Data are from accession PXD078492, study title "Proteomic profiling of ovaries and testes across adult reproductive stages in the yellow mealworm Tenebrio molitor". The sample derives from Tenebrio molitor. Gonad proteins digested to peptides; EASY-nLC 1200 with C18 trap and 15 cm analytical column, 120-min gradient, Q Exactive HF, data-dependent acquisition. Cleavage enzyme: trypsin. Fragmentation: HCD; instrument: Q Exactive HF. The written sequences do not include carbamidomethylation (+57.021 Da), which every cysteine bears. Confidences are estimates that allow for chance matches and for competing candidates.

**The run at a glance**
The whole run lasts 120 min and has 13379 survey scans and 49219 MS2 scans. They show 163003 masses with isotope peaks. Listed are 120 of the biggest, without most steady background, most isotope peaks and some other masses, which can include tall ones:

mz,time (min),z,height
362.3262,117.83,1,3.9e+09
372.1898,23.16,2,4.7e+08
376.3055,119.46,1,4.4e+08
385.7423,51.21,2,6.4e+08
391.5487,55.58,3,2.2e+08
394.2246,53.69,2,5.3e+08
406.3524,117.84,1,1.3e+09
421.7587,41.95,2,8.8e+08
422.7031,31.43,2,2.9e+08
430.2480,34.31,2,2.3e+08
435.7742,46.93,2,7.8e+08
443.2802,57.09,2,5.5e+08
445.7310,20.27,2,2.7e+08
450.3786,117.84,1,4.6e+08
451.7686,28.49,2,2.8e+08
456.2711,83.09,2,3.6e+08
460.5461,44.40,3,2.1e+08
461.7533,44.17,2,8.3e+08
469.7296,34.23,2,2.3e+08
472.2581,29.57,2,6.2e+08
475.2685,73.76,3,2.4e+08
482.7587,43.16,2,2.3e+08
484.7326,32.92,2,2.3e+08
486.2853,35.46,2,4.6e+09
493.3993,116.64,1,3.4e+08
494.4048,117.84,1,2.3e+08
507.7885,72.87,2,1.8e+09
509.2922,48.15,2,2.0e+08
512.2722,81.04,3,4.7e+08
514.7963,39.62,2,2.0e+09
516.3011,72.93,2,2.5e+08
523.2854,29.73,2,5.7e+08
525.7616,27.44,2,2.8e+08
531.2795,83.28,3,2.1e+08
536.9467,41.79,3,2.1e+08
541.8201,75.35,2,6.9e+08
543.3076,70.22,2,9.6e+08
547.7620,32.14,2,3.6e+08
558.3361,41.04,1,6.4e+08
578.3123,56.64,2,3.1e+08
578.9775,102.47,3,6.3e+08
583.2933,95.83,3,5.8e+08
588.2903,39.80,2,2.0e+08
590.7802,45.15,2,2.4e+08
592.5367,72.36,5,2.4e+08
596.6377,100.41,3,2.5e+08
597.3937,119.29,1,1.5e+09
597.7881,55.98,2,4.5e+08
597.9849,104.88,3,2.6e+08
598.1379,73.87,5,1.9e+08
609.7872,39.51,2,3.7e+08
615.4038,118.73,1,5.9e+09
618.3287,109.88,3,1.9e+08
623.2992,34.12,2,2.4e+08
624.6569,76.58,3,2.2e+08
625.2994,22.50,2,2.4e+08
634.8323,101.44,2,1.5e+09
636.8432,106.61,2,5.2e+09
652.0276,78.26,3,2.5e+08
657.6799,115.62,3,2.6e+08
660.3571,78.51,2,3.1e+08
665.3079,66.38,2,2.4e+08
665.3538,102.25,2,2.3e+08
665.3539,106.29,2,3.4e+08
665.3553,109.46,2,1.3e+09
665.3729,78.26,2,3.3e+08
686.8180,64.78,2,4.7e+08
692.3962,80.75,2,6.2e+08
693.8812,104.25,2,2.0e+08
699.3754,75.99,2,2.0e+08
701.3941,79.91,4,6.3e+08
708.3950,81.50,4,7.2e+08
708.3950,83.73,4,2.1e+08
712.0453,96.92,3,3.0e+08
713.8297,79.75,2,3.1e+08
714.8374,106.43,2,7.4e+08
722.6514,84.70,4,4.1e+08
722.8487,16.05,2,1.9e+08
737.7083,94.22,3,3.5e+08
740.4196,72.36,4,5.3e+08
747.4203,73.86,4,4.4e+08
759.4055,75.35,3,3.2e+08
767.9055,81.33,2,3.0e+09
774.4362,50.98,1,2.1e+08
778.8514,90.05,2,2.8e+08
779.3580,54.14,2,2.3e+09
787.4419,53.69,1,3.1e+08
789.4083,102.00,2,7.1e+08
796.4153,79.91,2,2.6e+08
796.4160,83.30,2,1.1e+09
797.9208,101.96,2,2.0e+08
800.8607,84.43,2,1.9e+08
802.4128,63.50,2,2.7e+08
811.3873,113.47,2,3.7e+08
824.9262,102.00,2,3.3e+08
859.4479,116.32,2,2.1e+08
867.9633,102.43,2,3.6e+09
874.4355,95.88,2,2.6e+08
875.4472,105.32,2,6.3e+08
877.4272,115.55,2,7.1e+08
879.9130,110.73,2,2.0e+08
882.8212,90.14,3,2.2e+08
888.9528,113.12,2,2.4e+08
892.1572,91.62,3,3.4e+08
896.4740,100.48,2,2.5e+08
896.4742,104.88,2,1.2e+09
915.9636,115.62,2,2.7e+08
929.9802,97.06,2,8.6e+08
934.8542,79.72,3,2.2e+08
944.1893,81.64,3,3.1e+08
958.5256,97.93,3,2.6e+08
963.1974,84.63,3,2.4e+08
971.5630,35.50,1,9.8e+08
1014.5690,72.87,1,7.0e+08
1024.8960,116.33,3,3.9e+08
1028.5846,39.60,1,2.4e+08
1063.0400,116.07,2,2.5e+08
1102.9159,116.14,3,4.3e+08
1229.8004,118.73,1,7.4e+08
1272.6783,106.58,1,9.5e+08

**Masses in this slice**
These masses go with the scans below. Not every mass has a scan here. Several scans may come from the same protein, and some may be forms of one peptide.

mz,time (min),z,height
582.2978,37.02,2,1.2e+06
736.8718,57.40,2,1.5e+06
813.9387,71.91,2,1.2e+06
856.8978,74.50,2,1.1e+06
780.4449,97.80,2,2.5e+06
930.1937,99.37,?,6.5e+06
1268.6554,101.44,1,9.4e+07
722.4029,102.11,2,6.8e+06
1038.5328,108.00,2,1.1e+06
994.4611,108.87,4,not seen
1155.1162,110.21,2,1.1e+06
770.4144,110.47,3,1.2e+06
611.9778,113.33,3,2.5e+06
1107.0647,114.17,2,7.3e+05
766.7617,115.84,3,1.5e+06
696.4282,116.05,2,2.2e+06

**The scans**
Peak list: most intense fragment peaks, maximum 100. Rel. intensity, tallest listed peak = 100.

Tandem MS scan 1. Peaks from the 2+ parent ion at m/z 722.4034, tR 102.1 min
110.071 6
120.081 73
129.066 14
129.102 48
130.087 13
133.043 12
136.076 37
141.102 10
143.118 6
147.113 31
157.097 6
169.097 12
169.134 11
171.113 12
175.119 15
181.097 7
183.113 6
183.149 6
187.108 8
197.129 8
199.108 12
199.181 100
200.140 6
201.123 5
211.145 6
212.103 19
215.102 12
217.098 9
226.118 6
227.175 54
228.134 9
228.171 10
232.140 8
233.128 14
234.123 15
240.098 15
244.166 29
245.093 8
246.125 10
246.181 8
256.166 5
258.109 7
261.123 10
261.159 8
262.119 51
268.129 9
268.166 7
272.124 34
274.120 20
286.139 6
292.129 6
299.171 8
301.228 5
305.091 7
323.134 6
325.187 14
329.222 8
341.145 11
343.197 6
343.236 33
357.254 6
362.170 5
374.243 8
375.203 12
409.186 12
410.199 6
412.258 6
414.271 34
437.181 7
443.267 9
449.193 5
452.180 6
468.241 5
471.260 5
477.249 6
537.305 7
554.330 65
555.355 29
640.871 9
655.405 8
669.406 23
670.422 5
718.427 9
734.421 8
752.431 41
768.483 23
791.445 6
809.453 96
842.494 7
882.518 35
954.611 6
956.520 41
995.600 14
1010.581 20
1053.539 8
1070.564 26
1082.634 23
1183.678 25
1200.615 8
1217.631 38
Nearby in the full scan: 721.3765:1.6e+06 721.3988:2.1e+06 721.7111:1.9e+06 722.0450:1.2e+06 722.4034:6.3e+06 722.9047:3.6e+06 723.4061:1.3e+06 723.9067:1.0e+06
Candidate: LIFNFGPTPNPVK (99%)
Source protein: Transglutaminase N-terminal domain-containing protein (GEV33_002824, A0A8J6LIC6)
Peaks accounted for:
199.181,a2
809.453,y8
120.081,immonium F
554.330,y5
227.175,b2
262.119,internal FN
129.102,y1-H2O
752.431,y7
956.520,y9
1217.631,y11
343.236,y3
147.113,y1
1070.564,y10
212.103,internal PN
234.123,internal FN-CO
130.087,y1-NH3
375.203,internal IFN
199.108,internal PT
409.186,internal FNF
171.113,internal PT-CO
169.134,internal PV-CO
228.171,y2-H2O
1200.615,y11-NH3
246.181,y2
734.421,y7-H2O
261.159,internal IF
197.129,internal PV
1053.539,y10-NH3
374.243,b3
181.097,internal PT-H2O
537.305,y5-NH3
791.445,y8-H2O
471.260,b4-NH3

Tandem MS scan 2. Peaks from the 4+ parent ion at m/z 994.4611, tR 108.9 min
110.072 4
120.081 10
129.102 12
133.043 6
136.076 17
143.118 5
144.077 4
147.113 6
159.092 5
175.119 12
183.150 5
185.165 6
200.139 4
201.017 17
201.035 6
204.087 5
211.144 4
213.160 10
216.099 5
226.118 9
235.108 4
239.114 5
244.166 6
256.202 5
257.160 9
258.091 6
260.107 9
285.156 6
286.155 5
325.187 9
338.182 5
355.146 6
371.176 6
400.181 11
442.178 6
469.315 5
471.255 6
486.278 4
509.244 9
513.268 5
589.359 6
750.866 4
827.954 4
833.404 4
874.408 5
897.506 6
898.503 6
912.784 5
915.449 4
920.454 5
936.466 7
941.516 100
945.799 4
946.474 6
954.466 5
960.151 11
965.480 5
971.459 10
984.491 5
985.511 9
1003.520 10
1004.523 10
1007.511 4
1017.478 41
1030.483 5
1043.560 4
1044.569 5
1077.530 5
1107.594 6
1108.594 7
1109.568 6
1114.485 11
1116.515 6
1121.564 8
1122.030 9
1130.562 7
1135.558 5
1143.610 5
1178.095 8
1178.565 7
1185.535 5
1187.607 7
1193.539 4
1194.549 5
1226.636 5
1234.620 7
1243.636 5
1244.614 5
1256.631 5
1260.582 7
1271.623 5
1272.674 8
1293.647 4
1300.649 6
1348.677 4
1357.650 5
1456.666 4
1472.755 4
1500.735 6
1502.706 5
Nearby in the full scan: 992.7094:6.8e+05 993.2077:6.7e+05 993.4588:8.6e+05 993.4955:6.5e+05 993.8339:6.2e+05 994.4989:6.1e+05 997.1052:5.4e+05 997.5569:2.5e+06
Candidate: VIICPPLCHPYPCAPPCPPCSPCILPCTDQQLR selected as M+1 (90%)
Source protein: Bromo domain-containing protein (GEV33_012918, A0A8J6L7R6)
Peaks accounted for:
1017.478,y8
136.076,immonium Y
175.119,y1
971.459,y16²⁺
213.160,b2
509.244,y8²⁺
1130.562,y9
1187.607,b10
133.043,immonium C(cam)
185.165,a2
1500.735,y12
1226.636,y10-NH3
874.408,y14²⁺
1243.636,y10
486.278,b4
750.866,y12²⁺
110.072,immonium H

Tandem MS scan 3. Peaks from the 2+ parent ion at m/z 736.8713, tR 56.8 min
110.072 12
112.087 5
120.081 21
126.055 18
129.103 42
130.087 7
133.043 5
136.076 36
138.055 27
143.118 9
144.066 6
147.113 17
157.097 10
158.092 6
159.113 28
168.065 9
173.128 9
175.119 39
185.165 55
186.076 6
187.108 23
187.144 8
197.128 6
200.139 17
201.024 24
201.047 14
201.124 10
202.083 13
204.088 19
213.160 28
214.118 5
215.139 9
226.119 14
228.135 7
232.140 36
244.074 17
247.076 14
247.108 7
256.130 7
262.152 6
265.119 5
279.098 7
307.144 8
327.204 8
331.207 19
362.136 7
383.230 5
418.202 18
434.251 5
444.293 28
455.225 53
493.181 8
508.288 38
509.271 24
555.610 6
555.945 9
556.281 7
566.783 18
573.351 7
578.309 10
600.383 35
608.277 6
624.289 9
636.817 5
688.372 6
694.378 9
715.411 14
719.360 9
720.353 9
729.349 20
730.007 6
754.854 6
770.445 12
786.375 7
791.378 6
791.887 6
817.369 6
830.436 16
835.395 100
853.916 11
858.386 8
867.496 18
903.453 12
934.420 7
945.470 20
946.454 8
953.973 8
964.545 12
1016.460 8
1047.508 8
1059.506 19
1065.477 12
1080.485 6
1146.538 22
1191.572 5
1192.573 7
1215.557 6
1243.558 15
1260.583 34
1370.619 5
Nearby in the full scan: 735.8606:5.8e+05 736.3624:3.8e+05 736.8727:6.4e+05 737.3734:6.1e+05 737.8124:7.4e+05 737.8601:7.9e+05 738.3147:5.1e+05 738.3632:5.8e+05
Candidate: LVNSNDDDGVLVGR (99%)
Source protein: Transglutaminase N-terminal domain-containing protein (GEV33_002824, A0A8J6LIC6)
Peaks accounted for:
185.165,a2
175.119,y1
232.140,y2
600.383,y6
1260.583,y12
444.293,y4
213.160,b2
1146.538,y11
945.470,y9
331.207,y3
1059.506,y10
830.436,y8
1243.558,y12-NH3
715.411,y7
327.204,b3
158.092,y1-NH3
112.087,immonium R-NH3

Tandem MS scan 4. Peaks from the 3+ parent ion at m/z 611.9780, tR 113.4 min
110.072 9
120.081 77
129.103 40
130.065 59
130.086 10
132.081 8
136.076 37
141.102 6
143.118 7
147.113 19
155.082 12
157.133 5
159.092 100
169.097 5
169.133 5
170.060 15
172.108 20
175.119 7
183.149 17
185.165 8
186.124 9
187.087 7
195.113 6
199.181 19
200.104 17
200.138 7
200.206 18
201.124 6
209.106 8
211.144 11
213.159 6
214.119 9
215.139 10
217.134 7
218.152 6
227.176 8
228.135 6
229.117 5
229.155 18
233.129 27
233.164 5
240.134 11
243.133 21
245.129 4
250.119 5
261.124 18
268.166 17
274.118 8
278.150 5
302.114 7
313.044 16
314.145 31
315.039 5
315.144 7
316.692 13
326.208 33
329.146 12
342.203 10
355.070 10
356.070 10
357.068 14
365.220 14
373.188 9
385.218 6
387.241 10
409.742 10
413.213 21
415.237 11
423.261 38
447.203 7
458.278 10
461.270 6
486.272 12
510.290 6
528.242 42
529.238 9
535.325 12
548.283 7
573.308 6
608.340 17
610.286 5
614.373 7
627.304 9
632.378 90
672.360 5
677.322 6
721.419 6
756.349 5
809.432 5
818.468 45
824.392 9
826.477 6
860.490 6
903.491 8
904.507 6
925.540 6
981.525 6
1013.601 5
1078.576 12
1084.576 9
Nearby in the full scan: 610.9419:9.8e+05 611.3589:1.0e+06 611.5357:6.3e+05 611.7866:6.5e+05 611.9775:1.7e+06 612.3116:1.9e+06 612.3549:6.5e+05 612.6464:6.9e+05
Candidate: no confident match

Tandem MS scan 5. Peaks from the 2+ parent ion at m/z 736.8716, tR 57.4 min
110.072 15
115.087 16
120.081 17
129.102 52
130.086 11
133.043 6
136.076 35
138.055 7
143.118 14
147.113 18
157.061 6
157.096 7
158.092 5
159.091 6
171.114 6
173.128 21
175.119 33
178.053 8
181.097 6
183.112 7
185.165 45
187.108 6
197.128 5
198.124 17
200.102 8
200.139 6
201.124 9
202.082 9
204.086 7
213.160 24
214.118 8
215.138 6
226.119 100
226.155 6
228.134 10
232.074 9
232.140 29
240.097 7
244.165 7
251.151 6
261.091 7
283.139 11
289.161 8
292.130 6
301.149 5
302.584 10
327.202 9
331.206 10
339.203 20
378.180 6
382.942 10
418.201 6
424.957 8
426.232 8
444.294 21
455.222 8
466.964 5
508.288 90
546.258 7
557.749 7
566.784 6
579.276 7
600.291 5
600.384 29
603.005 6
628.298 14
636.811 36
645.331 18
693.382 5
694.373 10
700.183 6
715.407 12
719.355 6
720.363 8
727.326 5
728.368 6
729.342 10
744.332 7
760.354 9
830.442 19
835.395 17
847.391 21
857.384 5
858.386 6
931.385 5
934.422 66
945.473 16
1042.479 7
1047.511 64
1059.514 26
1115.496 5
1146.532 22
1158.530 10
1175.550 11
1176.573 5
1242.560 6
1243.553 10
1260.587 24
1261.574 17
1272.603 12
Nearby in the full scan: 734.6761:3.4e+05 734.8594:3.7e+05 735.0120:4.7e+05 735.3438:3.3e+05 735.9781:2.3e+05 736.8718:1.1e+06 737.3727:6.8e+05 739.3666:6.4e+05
The same precursor as scan 3. Recurring here: scan 3's y4, y6, y7, y8, y9, y10, y11 and y12.
Candidate: LVNSNDDDGVLVGR (99%)
Source protein: Transglutaminase N-terminal domain-containing protein (GEV33_002824, A0A8J6LIC6)
Peaks accounted for:
185.165,a2
175.119,y1
232.140,y2
600.384,y6
1059.514,y10
213.160,b2
1260.587,y12
1146.532,y11
444.294,y4
830.442,y8
945.473,y9
715.407,y7
283.139,internal VNS-H2O
1243.553,y12-NH3
331.206,y3
327.202,b3
1042.479,y10-NH3
728.368,precursor-NH3²⁺
1242.560,y12-H2O
158.092,y1-NH3
301.149,internal VNS

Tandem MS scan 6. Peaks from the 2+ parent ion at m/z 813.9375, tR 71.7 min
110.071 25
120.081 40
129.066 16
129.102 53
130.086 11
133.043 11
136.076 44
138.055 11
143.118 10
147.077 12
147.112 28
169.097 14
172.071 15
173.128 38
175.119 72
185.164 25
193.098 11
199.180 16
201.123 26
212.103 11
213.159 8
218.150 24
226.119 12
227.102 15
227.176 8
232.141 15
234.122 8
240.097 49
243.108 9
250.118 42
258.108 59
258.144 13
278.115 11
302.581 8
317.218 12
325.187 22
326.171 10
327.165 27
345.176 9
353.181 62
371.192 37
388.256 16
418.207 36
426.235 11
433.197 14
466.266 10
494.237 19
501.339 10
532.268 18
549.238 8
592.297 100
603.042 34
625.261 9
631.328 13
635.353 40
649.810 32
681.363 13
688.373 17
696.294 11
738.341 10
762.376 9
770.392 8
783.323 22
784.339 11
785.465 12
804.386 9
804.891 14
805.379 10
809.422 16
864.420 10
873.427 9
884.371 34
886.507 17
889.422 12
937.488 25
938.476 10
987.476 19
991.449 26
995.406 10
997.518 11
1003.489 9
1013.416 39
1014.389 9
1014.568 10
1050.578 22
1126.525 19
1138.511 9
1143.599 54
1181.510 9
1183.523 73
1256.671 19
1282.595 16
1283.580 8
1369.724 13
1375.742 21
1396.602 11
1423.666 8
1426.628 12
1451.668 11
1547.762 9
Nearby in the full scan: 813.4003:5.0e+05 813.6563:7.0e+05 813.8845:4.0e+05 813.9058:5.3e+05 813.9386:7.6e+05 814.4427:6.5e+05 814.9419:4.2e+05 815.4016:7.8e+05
Candidate: EQLIEQEQQLAVAK (99%)
Source protein: Bromo domain-containing protein (GEV33_012918, A0A8J6L7R6)
Peaks accounted for:
353.181,b3-H2O
258.108,b2
1143.599,y10
129.102,y1-H2O
240.097,b2-H2O
371.192,b3
147.112,y1
201.123,y2-NH3
218.150,y2
886.507,y8
388.256,y4
317.218,y3
130.086,y1-NH3
501.339,y5
466.266,b4-H2O

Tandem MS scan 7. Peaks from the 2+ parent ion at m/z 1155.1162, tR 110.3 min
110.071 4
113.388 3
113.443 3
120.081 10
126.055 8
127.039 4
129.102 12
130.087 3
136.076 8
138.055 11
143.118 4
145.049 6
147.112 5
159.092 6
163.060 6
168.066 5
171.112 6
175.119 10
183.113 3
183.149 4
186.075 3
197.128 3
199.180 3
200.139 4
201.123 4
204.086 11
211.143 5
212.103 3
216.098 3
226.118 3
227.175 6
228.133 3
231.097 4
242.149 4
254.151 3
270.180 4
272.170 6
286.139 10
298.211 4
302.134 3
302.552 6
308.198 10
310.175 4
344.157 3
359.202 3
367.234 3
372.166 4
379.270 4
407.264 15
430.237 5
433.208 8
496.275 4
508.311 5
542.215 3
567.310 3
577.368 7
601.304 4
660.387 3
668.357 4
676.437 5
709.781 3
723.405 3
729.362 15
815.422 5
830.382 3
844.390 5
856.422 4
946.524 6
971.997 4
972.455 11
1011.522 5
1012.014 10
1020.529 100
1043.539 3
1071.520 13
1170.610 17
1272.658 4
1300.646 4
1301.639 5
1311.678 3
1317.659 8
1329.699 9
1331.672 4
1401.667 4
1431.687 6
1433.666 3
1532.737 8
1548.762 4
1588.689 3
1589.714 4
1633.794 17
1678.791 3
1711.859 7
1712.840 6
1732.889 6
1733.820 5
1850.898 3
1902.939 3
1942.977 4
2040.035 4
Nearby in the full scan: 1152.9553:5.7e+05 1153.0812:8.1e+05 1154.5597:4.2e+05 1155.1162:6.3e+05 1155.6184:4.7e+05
Candidate: GLVPPLVTTNFVVQDQGNASPR (99%)
Source protein: Protein transport protein Sec24C (GEV33_010725, A0A8J6HD79)
Peaks accounted for:
1020.529,y19²⁺
1633.794,y15
729.362,y7
407.264,internal LVPP
1071.520,y10
972.455,y9
120.081,immonium F
175.119,y1
1012.014,y19-NH3²⁺
308.198,internal PPL
1317.659,y12
1532.737,y14
577.368,b6
1732.889,y16
1431.687,y13
171.112,b2
272.170,y2
430.237,y4
508.311,internal PPLVT
1011.522,y19-H2O²⁺
676.437,b7
1301.639,y12-NH3 M+1
844.390,y8
211.143,internal PL
1942.977,y18
601.304,y6
270.180,b3
1300.646,y12-NH3
143.118,a2
2040.035,y19
971.997,y18²⁺
200.139,internal VQ-CO
183.149,internal PL-CO
201.123,internal VT
367.234,b4
228.133,internal VQ
197.128,internal VP
359.202,y3
216.098,internal TN
183.113,internal VT-H2O

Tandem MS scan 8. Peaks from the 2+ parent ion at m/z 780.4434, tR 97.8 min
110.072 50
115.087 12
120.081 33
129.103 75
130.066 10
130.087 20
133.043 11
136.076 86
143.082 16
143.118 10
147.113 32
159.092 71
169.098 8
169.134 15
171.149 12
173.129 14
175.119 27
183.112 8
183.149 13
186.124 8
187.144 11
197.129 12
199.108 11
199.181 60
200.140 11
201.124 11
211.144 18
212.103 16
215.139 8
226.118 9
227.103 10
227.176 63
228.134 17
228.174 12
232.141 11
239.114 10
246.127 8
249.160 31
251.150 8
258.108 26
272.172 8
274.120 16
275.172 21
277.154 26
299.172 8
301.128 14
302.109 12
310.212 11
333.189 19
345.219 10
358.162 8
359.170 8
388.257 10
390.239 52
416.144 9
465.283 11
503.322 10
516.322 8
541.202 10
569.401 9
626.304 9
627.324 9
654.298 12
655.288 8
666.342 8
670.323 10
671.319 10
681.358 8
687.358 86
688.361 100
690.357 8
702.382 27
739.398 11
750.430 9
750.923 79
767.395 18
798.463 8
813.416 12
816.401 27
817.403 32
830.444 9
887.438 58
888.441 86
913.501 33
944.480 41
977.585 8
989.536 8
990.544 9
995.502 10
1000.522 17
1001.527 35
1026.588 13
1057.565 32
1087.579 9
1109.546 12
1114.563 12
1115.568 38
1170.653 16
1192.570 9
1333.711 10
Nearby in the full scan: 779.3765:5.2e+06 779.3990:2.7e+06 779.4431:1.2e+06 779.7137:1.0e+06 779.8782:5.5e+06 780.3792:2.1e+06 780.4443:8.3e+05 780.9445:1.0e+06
Candidate: LLYLLNQGEQLGAK (99%)
Source protein: Coatomer subunit gamma (GEV33_005113, A0A8J6HN41)
Peaks accounted for:
136.076,immonium Y
129.103,y1-H2O
227.176,b2
199.181,a2
390.239,b3
944.480,y9
147.113,y1
1057.565,y10
702.382,y7
275.172,y3
130.087,y1-NH3
1170.653,y11
813.416,y8-NH3
200.140,y2-H2O
201.124,y2-NH3
388.257,y4
1333.711,y12
503.322,b4
830.444,y8
299.172,internal QLG

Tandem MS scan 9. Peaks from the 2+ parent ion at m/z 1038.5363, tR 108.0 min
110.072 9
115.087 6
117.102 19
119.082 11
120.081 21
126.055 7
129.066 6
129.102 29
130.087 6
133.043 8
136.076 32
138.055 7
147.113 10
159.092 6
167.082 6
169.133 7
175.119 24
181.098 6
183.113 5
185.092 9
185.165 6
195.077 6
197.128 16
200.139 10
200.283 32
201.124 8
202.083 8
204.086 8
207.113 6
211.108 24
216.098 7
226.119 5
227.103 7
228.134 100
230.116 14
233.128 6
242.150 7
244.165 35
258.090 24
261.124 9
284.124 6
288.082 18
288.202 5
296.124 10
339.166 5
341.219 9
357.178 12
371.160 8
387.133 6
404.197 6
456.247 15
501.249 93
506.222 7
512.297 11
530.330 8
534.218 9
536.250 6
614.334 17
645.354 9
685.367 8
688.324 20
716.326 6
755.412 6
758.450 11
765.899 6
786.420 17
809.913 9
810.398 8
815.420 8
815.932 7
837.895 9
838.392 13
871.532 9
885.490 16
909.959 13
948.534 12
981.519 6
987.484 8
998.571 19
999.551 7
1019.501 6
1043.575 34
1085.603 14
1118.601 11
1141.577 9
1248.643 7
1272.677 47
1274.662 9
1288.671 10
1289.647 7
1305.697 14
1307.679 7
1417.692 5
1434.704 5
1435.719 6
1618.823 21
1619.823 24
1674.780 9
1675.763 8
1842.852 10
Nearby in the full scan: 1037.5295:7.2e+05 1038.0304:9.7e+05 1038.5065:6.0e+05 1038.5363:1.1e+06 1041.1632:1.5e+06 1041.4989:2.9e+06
Candidate: VQLDPSEGYSIVTAIPCPK selected as M+2 (99%)
Source protein: Coatomer subunit gamma (GEV33_005113, A0A8J6HN41)
Peaks accounted for:
228.134,b2
501.249,y4
244.165,y2
136.076,immonium Y
129.102,y1-H2O
211.108,b2-NH3
1619.823,y15 M+1
1618.823,y15
998.571,y9
786.420,y7
614.334,y5
885.490,y8
456.247,b4
1085.603,y10
1305.697,y12
357.178,internal QLD
1288.671,y12-NH3
147.113,y1
200.139,a2
809.913,y15²⁺
534.218,internal PSEGY
341.219,b3
685.367,y6
371.160,internal PSEG
133.043,immonium C(cam)
130.087,y1-NH3
404.197,y3
1417.692,y13-NH3

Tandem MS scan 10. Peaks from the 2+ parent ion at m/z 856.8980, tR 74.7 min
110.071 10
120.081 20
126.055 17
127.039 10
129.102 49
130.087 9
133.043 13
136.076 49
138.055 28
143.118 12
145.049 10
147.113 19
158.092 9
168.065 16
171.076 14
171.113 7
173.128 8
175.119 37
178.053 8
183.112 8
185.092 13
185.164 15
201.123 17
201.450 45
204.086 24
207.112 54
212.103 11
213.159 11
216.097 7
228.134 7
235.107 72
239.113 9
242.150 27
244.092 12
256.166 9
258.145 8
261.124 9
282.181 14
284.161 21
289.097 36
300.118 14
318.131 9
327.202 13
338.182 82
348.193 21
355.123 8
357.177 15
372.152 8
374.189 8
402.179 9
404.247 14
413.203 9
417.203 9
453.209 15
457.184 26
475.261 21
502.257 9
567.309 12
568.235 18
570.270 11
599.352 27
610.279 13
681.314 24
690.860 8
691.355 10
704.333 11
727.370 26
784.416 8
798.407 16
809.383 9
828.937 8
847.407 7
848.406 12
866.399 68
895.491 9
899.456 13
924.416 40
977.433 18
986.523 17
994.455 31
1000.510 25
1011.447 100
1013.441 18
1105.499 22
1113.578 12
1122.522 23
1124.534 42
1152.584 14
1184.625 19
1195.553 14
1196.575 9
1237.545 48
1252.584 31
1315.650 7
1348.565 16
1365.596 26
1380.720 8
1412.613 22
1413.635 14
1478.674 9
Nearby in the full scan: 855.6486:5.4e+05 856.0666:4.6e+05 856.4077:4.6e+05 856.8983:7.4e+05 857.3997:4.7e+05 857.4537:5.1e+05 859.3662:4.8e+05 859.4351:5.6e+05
Candidate: SFIQDQQGQLDDYR (99%)
Source protein: Bromo domain-containing protein (GEV33_012918, A0A8J6L7R6)
Peaks accounted for:
338.182,y2
235.107,b2
866.399,y7
207.112,a2
136.076,immonium Y
1237.545,y10
175.119,y1
994.455,y8
1365.596,y11
681.314,y5
1122.522,y9
1105.499,y9-NH3
348.193,b3
120.081,immonium F
568.235,y4
977.433,y8-NH3
1348.565,y11-NH3
453.209,y3
357.177,internal IQD
610.279,y10-H2O²⁺
1478.674,y12
809.383,y6
158.092,y1-NH3
372.152,internal QDQ
847.407,b7

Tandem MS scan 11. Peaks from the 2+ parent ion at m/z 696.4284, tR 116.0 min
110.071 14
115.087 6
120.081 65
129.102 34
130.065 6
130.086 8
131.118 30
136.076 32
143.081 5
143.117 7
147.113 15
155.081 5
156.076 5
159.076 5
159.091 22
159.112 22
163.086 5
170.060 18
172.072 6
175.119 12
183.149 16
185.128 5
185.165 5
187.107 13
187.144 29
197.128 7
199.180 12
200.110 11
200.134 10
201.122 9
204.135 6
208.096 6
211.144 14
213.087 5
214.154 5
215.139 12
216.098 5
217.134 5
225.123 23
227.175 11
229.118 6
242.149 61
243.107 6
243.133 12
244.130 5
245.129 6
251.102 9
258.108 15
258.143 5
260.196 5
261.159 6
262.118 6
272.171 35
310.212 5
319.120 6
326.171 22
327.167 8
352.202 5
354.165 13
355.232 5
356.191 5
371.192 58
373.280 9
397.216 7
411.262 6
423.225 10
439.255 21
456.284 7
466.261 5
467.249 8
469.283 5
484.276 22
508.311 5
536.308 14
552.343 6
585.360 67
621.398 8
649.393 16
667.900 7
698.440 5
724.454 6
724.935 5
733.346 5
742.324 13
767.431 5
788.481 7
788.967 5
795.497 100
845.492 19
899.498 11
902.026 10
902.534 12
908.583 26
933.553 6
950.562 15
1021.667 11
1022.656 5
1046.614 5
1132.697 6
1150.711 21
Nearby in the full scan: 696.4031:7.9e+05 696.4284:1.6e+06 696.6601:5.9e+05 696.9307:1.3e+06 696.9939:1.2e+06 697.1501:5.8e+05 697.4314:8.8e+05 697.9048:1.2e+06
Candidate: LQELLPLPDLLK (99%)
Source protein: Bromo domain-containing protein (GEV33_012918, A0A8J6L7R6)
Peaks accounted for:
795.497,y7
585.360,y5
242.149,b2
371.192,b3
129.102,y1-H2O
908.583,y8
225.123,b2-NH3
326.171,internal LPD
484.276,b4
1150.711,y10
439.255,internal LPDL
649.393,internal PLPDLL
147.113,y1
536.308,internal PLPDL
354.165,b3-NH3
1021.667,y9
423.225,internal PLPD
373.280,y3
467.249,b4-NH3
130.086,y1-NH3
456.284,a4
1132.697,y10-H2O
260.196,y2
466.261,b4-H2O
214.154,a2
698.440,y6

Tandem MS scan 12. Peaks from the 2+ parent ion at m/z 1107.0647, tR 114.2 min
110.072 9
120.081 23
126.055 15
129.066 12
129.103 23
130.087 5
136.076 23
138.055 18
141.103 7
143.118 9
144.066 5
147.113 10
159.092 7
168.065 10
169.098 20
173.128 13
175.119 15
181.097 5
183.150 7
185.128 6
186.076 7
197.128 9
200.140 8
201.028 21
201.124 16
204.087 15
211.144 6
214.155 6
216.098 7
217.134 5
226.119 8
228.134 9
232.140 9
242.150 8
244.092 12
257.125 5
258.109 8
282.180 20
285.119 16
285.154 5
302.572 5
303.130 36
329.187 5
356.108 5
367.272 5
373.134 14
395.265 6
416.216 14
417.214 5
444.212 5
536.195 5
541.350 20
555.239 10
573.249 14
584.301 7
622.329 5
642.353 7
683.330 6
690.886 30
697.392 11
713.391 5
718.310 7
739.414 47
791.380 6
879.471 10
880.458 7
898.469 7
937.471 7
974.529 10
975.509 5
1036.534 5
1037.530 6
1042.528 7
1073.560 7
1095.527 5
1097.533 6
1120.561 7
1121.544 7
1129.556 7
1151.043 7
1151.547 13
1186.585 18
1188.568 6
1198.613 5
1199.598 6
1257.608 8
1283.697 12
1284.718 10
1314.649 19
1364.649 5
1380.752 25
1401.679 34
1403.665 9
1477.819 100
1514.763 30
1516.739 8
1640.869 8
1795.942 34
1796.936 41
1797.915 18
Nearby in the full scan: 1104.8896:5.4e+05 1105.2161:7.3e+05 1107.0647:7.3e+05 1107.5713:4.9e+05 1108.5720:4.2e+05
Candidate: TVDQEYPPPIVNFGDLGPVR (99%)
Source protein: Protein transport protein Sec24C (GEV33_010725, A0A8J6HD79)
Peaks accounted for:
1477.819,y14
739.414,y14²⁺
690.886,y13²⁺
1380.752,y13
120.081,immonium F
136.076,immonium Y
541.350,y5
201.124,b2
175.119,y1
573.249,b5
373.134,internal DQE
416.216,a4
173.128,a2
1283.697,y12
555.239,b5-H2O
1640.869,y15
1073.560,y10
642.353,y12²⁺
718.310,b6-H2O
444.212,b4
713.391,y7
536.195,internal DQEY

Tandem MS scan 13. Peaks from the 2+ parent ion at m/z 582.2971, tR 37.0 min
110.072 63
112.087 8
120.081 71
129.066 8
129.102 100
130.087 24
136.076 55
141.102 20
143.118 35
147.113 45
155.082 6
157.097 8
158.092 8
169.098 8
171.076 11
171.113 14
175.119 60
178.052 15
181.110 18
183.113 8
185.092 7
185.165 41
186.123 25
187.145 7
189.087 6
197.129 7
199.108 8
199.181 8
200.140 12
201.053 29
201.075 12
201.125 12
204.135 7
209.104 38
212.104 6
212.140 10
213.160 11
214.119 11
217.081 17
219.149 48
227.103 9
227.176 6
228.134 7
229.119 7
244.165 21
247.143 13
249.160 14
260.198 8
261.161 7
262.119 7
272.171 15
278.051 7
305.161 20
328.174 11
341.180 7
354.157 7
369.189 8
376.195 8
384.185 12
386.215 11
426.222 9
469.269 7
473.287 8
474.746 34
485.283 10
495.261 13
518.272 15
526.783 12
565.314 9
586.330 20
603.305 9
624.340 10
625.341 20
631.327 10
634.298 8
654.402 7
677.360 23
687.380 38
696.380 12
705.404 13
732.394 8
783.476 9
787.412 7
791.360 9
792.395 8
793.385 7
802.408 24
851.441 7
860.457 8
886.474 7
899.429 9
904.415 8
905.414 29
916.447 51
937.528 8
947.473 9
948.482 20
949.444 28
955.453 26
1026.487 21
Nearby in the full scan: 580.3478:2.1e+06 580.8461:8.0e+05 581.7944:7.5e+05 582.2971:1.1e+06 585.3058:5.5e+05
Candidate: VFNDTTVNPR selected as M+1 (99%)
Source protein: Coatomer subunit gamma (GEV33_005113, A0A8J6HN41)
Peaks accounted for:
120.081,immonium F
175.119,y1
916.447,y8
219.149,a2
687.380,y6
802.408,y7
586.330,y5
272.171,y2
247.143,b2
386.215,y3
485.283,y4
899.429,y8-NH3
158.092,y1-NH3
369.189,y3-NH3
112.087,immonium R-NH3

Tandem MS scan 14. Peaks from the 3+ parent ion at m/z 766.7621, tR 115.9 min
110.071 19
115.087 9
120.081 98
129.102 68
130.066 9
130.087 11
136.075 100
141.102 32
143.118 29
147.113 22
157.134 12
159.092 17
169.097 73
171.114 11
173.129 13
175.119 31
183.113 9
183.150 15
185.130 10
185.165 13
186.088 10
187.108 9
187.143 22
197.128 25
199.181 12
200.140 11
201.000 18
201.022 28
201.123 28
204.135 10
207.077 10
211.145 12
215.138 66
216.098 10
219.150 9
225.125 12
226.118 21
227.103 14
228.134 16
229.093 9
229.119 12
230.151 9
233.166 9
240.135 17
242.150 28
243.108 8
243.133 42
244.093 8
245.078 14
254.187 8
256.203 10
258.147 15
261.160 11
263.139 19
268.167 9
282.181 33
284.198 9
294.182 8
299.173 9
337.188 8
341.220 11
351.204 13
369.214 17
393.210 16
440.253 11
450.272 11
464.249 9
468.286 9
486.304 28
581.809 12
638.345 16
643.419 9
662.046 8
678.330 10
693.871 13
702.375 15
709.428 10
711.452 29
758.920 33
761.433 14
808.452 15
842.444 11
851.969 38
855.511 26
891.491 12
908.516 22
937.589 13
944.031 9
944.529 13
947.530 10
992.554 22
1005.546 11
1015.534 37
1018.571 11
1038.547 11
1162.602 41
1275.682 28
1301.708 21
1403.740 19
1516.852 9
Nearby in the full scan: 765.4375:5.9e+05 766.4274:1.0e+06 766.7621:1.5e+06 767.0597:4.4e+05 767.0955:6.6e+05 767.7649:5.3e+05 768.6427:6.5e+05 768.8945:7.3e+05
Candidate: ELAPAISVLQLFCGSPKPTLR selected as M+1 (99%)
Source protein: Coatomer subunit gamma (GEV33_005113, A0A8J6HN41)
Peaks accounted for:
120.081,immonium F
215.138,a2
243.133,b2
1162.602,y10
851.969,y15²⁺
1015.534,y9
282.181,internal LAP
758.920,y13²⁺
175.119,y1
711.452,y6
486.304,y4
1275.682,y11
855.511,y8
908.516,y16²⁺
992.554,y18²⁺
1403.740,y12
240.135,internal APA
369.214,internal PAIS
638.345,y11²⁺
393.210,b4-H2O
702.375,y12²⁺
808.452,y14²⁺
693.871,y12-NH3²⁺
944.529,y17²⁺ M+1
581.809,y10²⁺
225.125,b2-H2O
341.220,internal VLQ
1005.546,b19²⁺
944.031,y17²⁺
468.286,y4-H2O
464.249,b5-H2O

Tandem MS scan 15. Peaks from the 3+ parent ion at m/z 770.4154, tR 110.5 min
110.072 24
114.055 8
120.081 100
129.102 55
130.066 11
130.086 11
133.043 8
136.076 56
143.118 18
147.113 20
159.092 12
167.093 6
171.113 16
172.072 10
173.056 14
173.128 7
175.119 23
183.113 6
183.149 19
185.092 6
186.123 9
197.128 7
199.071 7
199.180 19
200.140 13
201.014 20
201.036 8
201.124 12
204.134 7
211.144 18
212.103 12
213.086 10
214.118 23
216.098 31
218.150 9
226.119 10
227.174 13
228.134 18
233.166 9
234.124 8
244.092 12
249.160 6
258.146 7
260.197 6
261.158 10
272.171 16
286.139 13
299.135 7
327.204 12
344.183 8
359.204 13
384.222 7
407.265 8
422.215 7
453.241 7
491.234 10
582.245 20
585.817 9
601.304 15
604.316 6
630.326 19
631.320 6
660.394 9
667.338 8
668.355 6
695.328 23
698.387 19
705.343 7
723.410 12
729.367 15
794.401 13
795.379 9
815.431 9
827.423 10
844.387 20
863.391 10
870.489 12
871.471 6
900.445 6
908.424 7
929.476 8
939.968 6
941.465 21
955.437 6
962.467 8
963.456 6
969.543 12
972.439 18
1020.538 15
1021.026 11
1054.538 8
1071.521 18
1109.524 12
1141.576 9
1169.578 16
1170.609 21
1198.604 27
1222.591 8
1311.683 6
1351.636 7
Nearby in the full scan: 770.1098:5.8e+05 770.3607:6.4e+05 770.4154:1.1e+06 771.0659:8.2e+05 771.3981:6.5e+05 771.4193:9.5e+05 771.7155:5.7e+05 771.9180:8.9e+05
Same neutral mass as scan 7, at another charge and at about the same time. Recurring here: scan 7's y2, y3, y6, y7, y8, y9, y10 and y19²⁺.
Candidate: GLVPPLVTTNFVVQDQGNASPR (99%)
Source protein: Protein transport protein Sec24C (GEV33_010725, A0A8J6HD79)
Peaks accounted for:
120.081,immonium F
175.119,y1
1170.609,y11
844.387,y8
143.118,a2
1071.521,y10
972.439,y9
272.171,y2
171.113,b2
601.304,y6
1020.538,y19²⁺
729.367,y7
359.204,y3
327.204,internal VVQ
407.265,internal LVPP
955.437,y9-NH3

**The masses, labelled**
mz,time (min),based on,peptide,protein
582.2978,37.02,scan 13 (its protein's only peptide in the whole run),VFNDTTVNPR selected as M+1,Coatomer subunit gamma (A0A8J6HN41) (rests on one peptide)
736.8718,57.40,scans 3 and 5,LVNSNDDDGVLVGR,Transglutaminase N-terminal domain-containing protein (A0A8J6LIC6)
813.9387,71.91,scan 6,EQLIEQEQQLAVAK,Bromo domain-containing protein (A0A8J6L7R6)
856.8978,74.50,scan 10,SFIQDQQGQLDDYR,Bromo domain-containing protein (A0A8J6L7R6)
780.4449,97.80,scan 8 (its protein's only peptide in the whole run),LLYLLNQGEQLGAK,Coatomer subunit gamma (A0A8J6HN41) (rests on one peptide)
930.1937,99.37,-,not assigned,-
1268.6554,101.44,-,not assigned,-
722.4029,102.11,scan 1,LIFNFGPTPNPVK,Transglutaminase N-terminal domain-containing protein (A0A8J6LIC6)
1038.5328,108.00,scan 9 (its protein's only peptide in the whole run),VQLDPSEGYSIVTAIPCPK selected as M+2,Coatomer subunit gamma (A0A8J6HN41) (rests on one peptide)
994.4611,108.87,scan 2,VIICPPLCHPYPCAPPCPPCSPCILPCTDQQLR selected as M+1,Bromo domain-containing protein (A0A8J6L7R6)
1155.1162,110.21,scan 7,GLVPPLVTTNFVVQDQGNASPR,Protein transport protein Sec24C (A0A8J6HD79)
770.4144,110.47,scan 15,GLVPPLVTTNFVVQDQGNASPR,Protein transport protein Sec24C (A0A8J6HD79)
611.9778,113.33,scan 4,not assigned,-
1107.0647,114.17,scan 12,TVDQEYPPPIVNFGDLGPVR,Protein transport protein Sec24C (A0A8J6HD79)
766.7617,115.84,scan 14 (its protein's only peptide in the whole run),ELAPAISVLQLFCGSPKPTLR selected as M+1,Coatomer subunit gamma (A0A8J6HN41) (rests on one peptide)
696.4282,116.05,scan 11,LQELLPLPDLLK,Bromo domain-containing protein (A0A8J6L7R6)

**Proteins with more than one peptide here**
- Scans 1, 3 and 5: 2 peptides of Transglutaminase N-terminal domain-containing protein (GEV33_002824, A0A8J6LIC6). These scans cover residues 65-77 and 233-246 of its 302 residues.
- Scans 2, 6, 10 and 11: 4 peptides of Bromo domain-containing protein (GEV33_012918, A0A8J6L7R6). These scans cover residues 3253-3285, 3355-3368, 3383-3396 and 3442-3453 of its 4721 residues.
- Scans 7, 12 and 15: 2 peptides of Protein transport protein Sec24C (GEV33_010725, A0A8J6HD79). These scans cover residues 111-132 and 165-184 of its 854 residues.
- Scans 8, 9, 13 and 14: 4 peptides of Coatomer subunit gamma (GEV33_005113, A0A8J6HN41). These scans cover residues 33-42, 51-64, 284-304 and 683-701 of its 880 residues.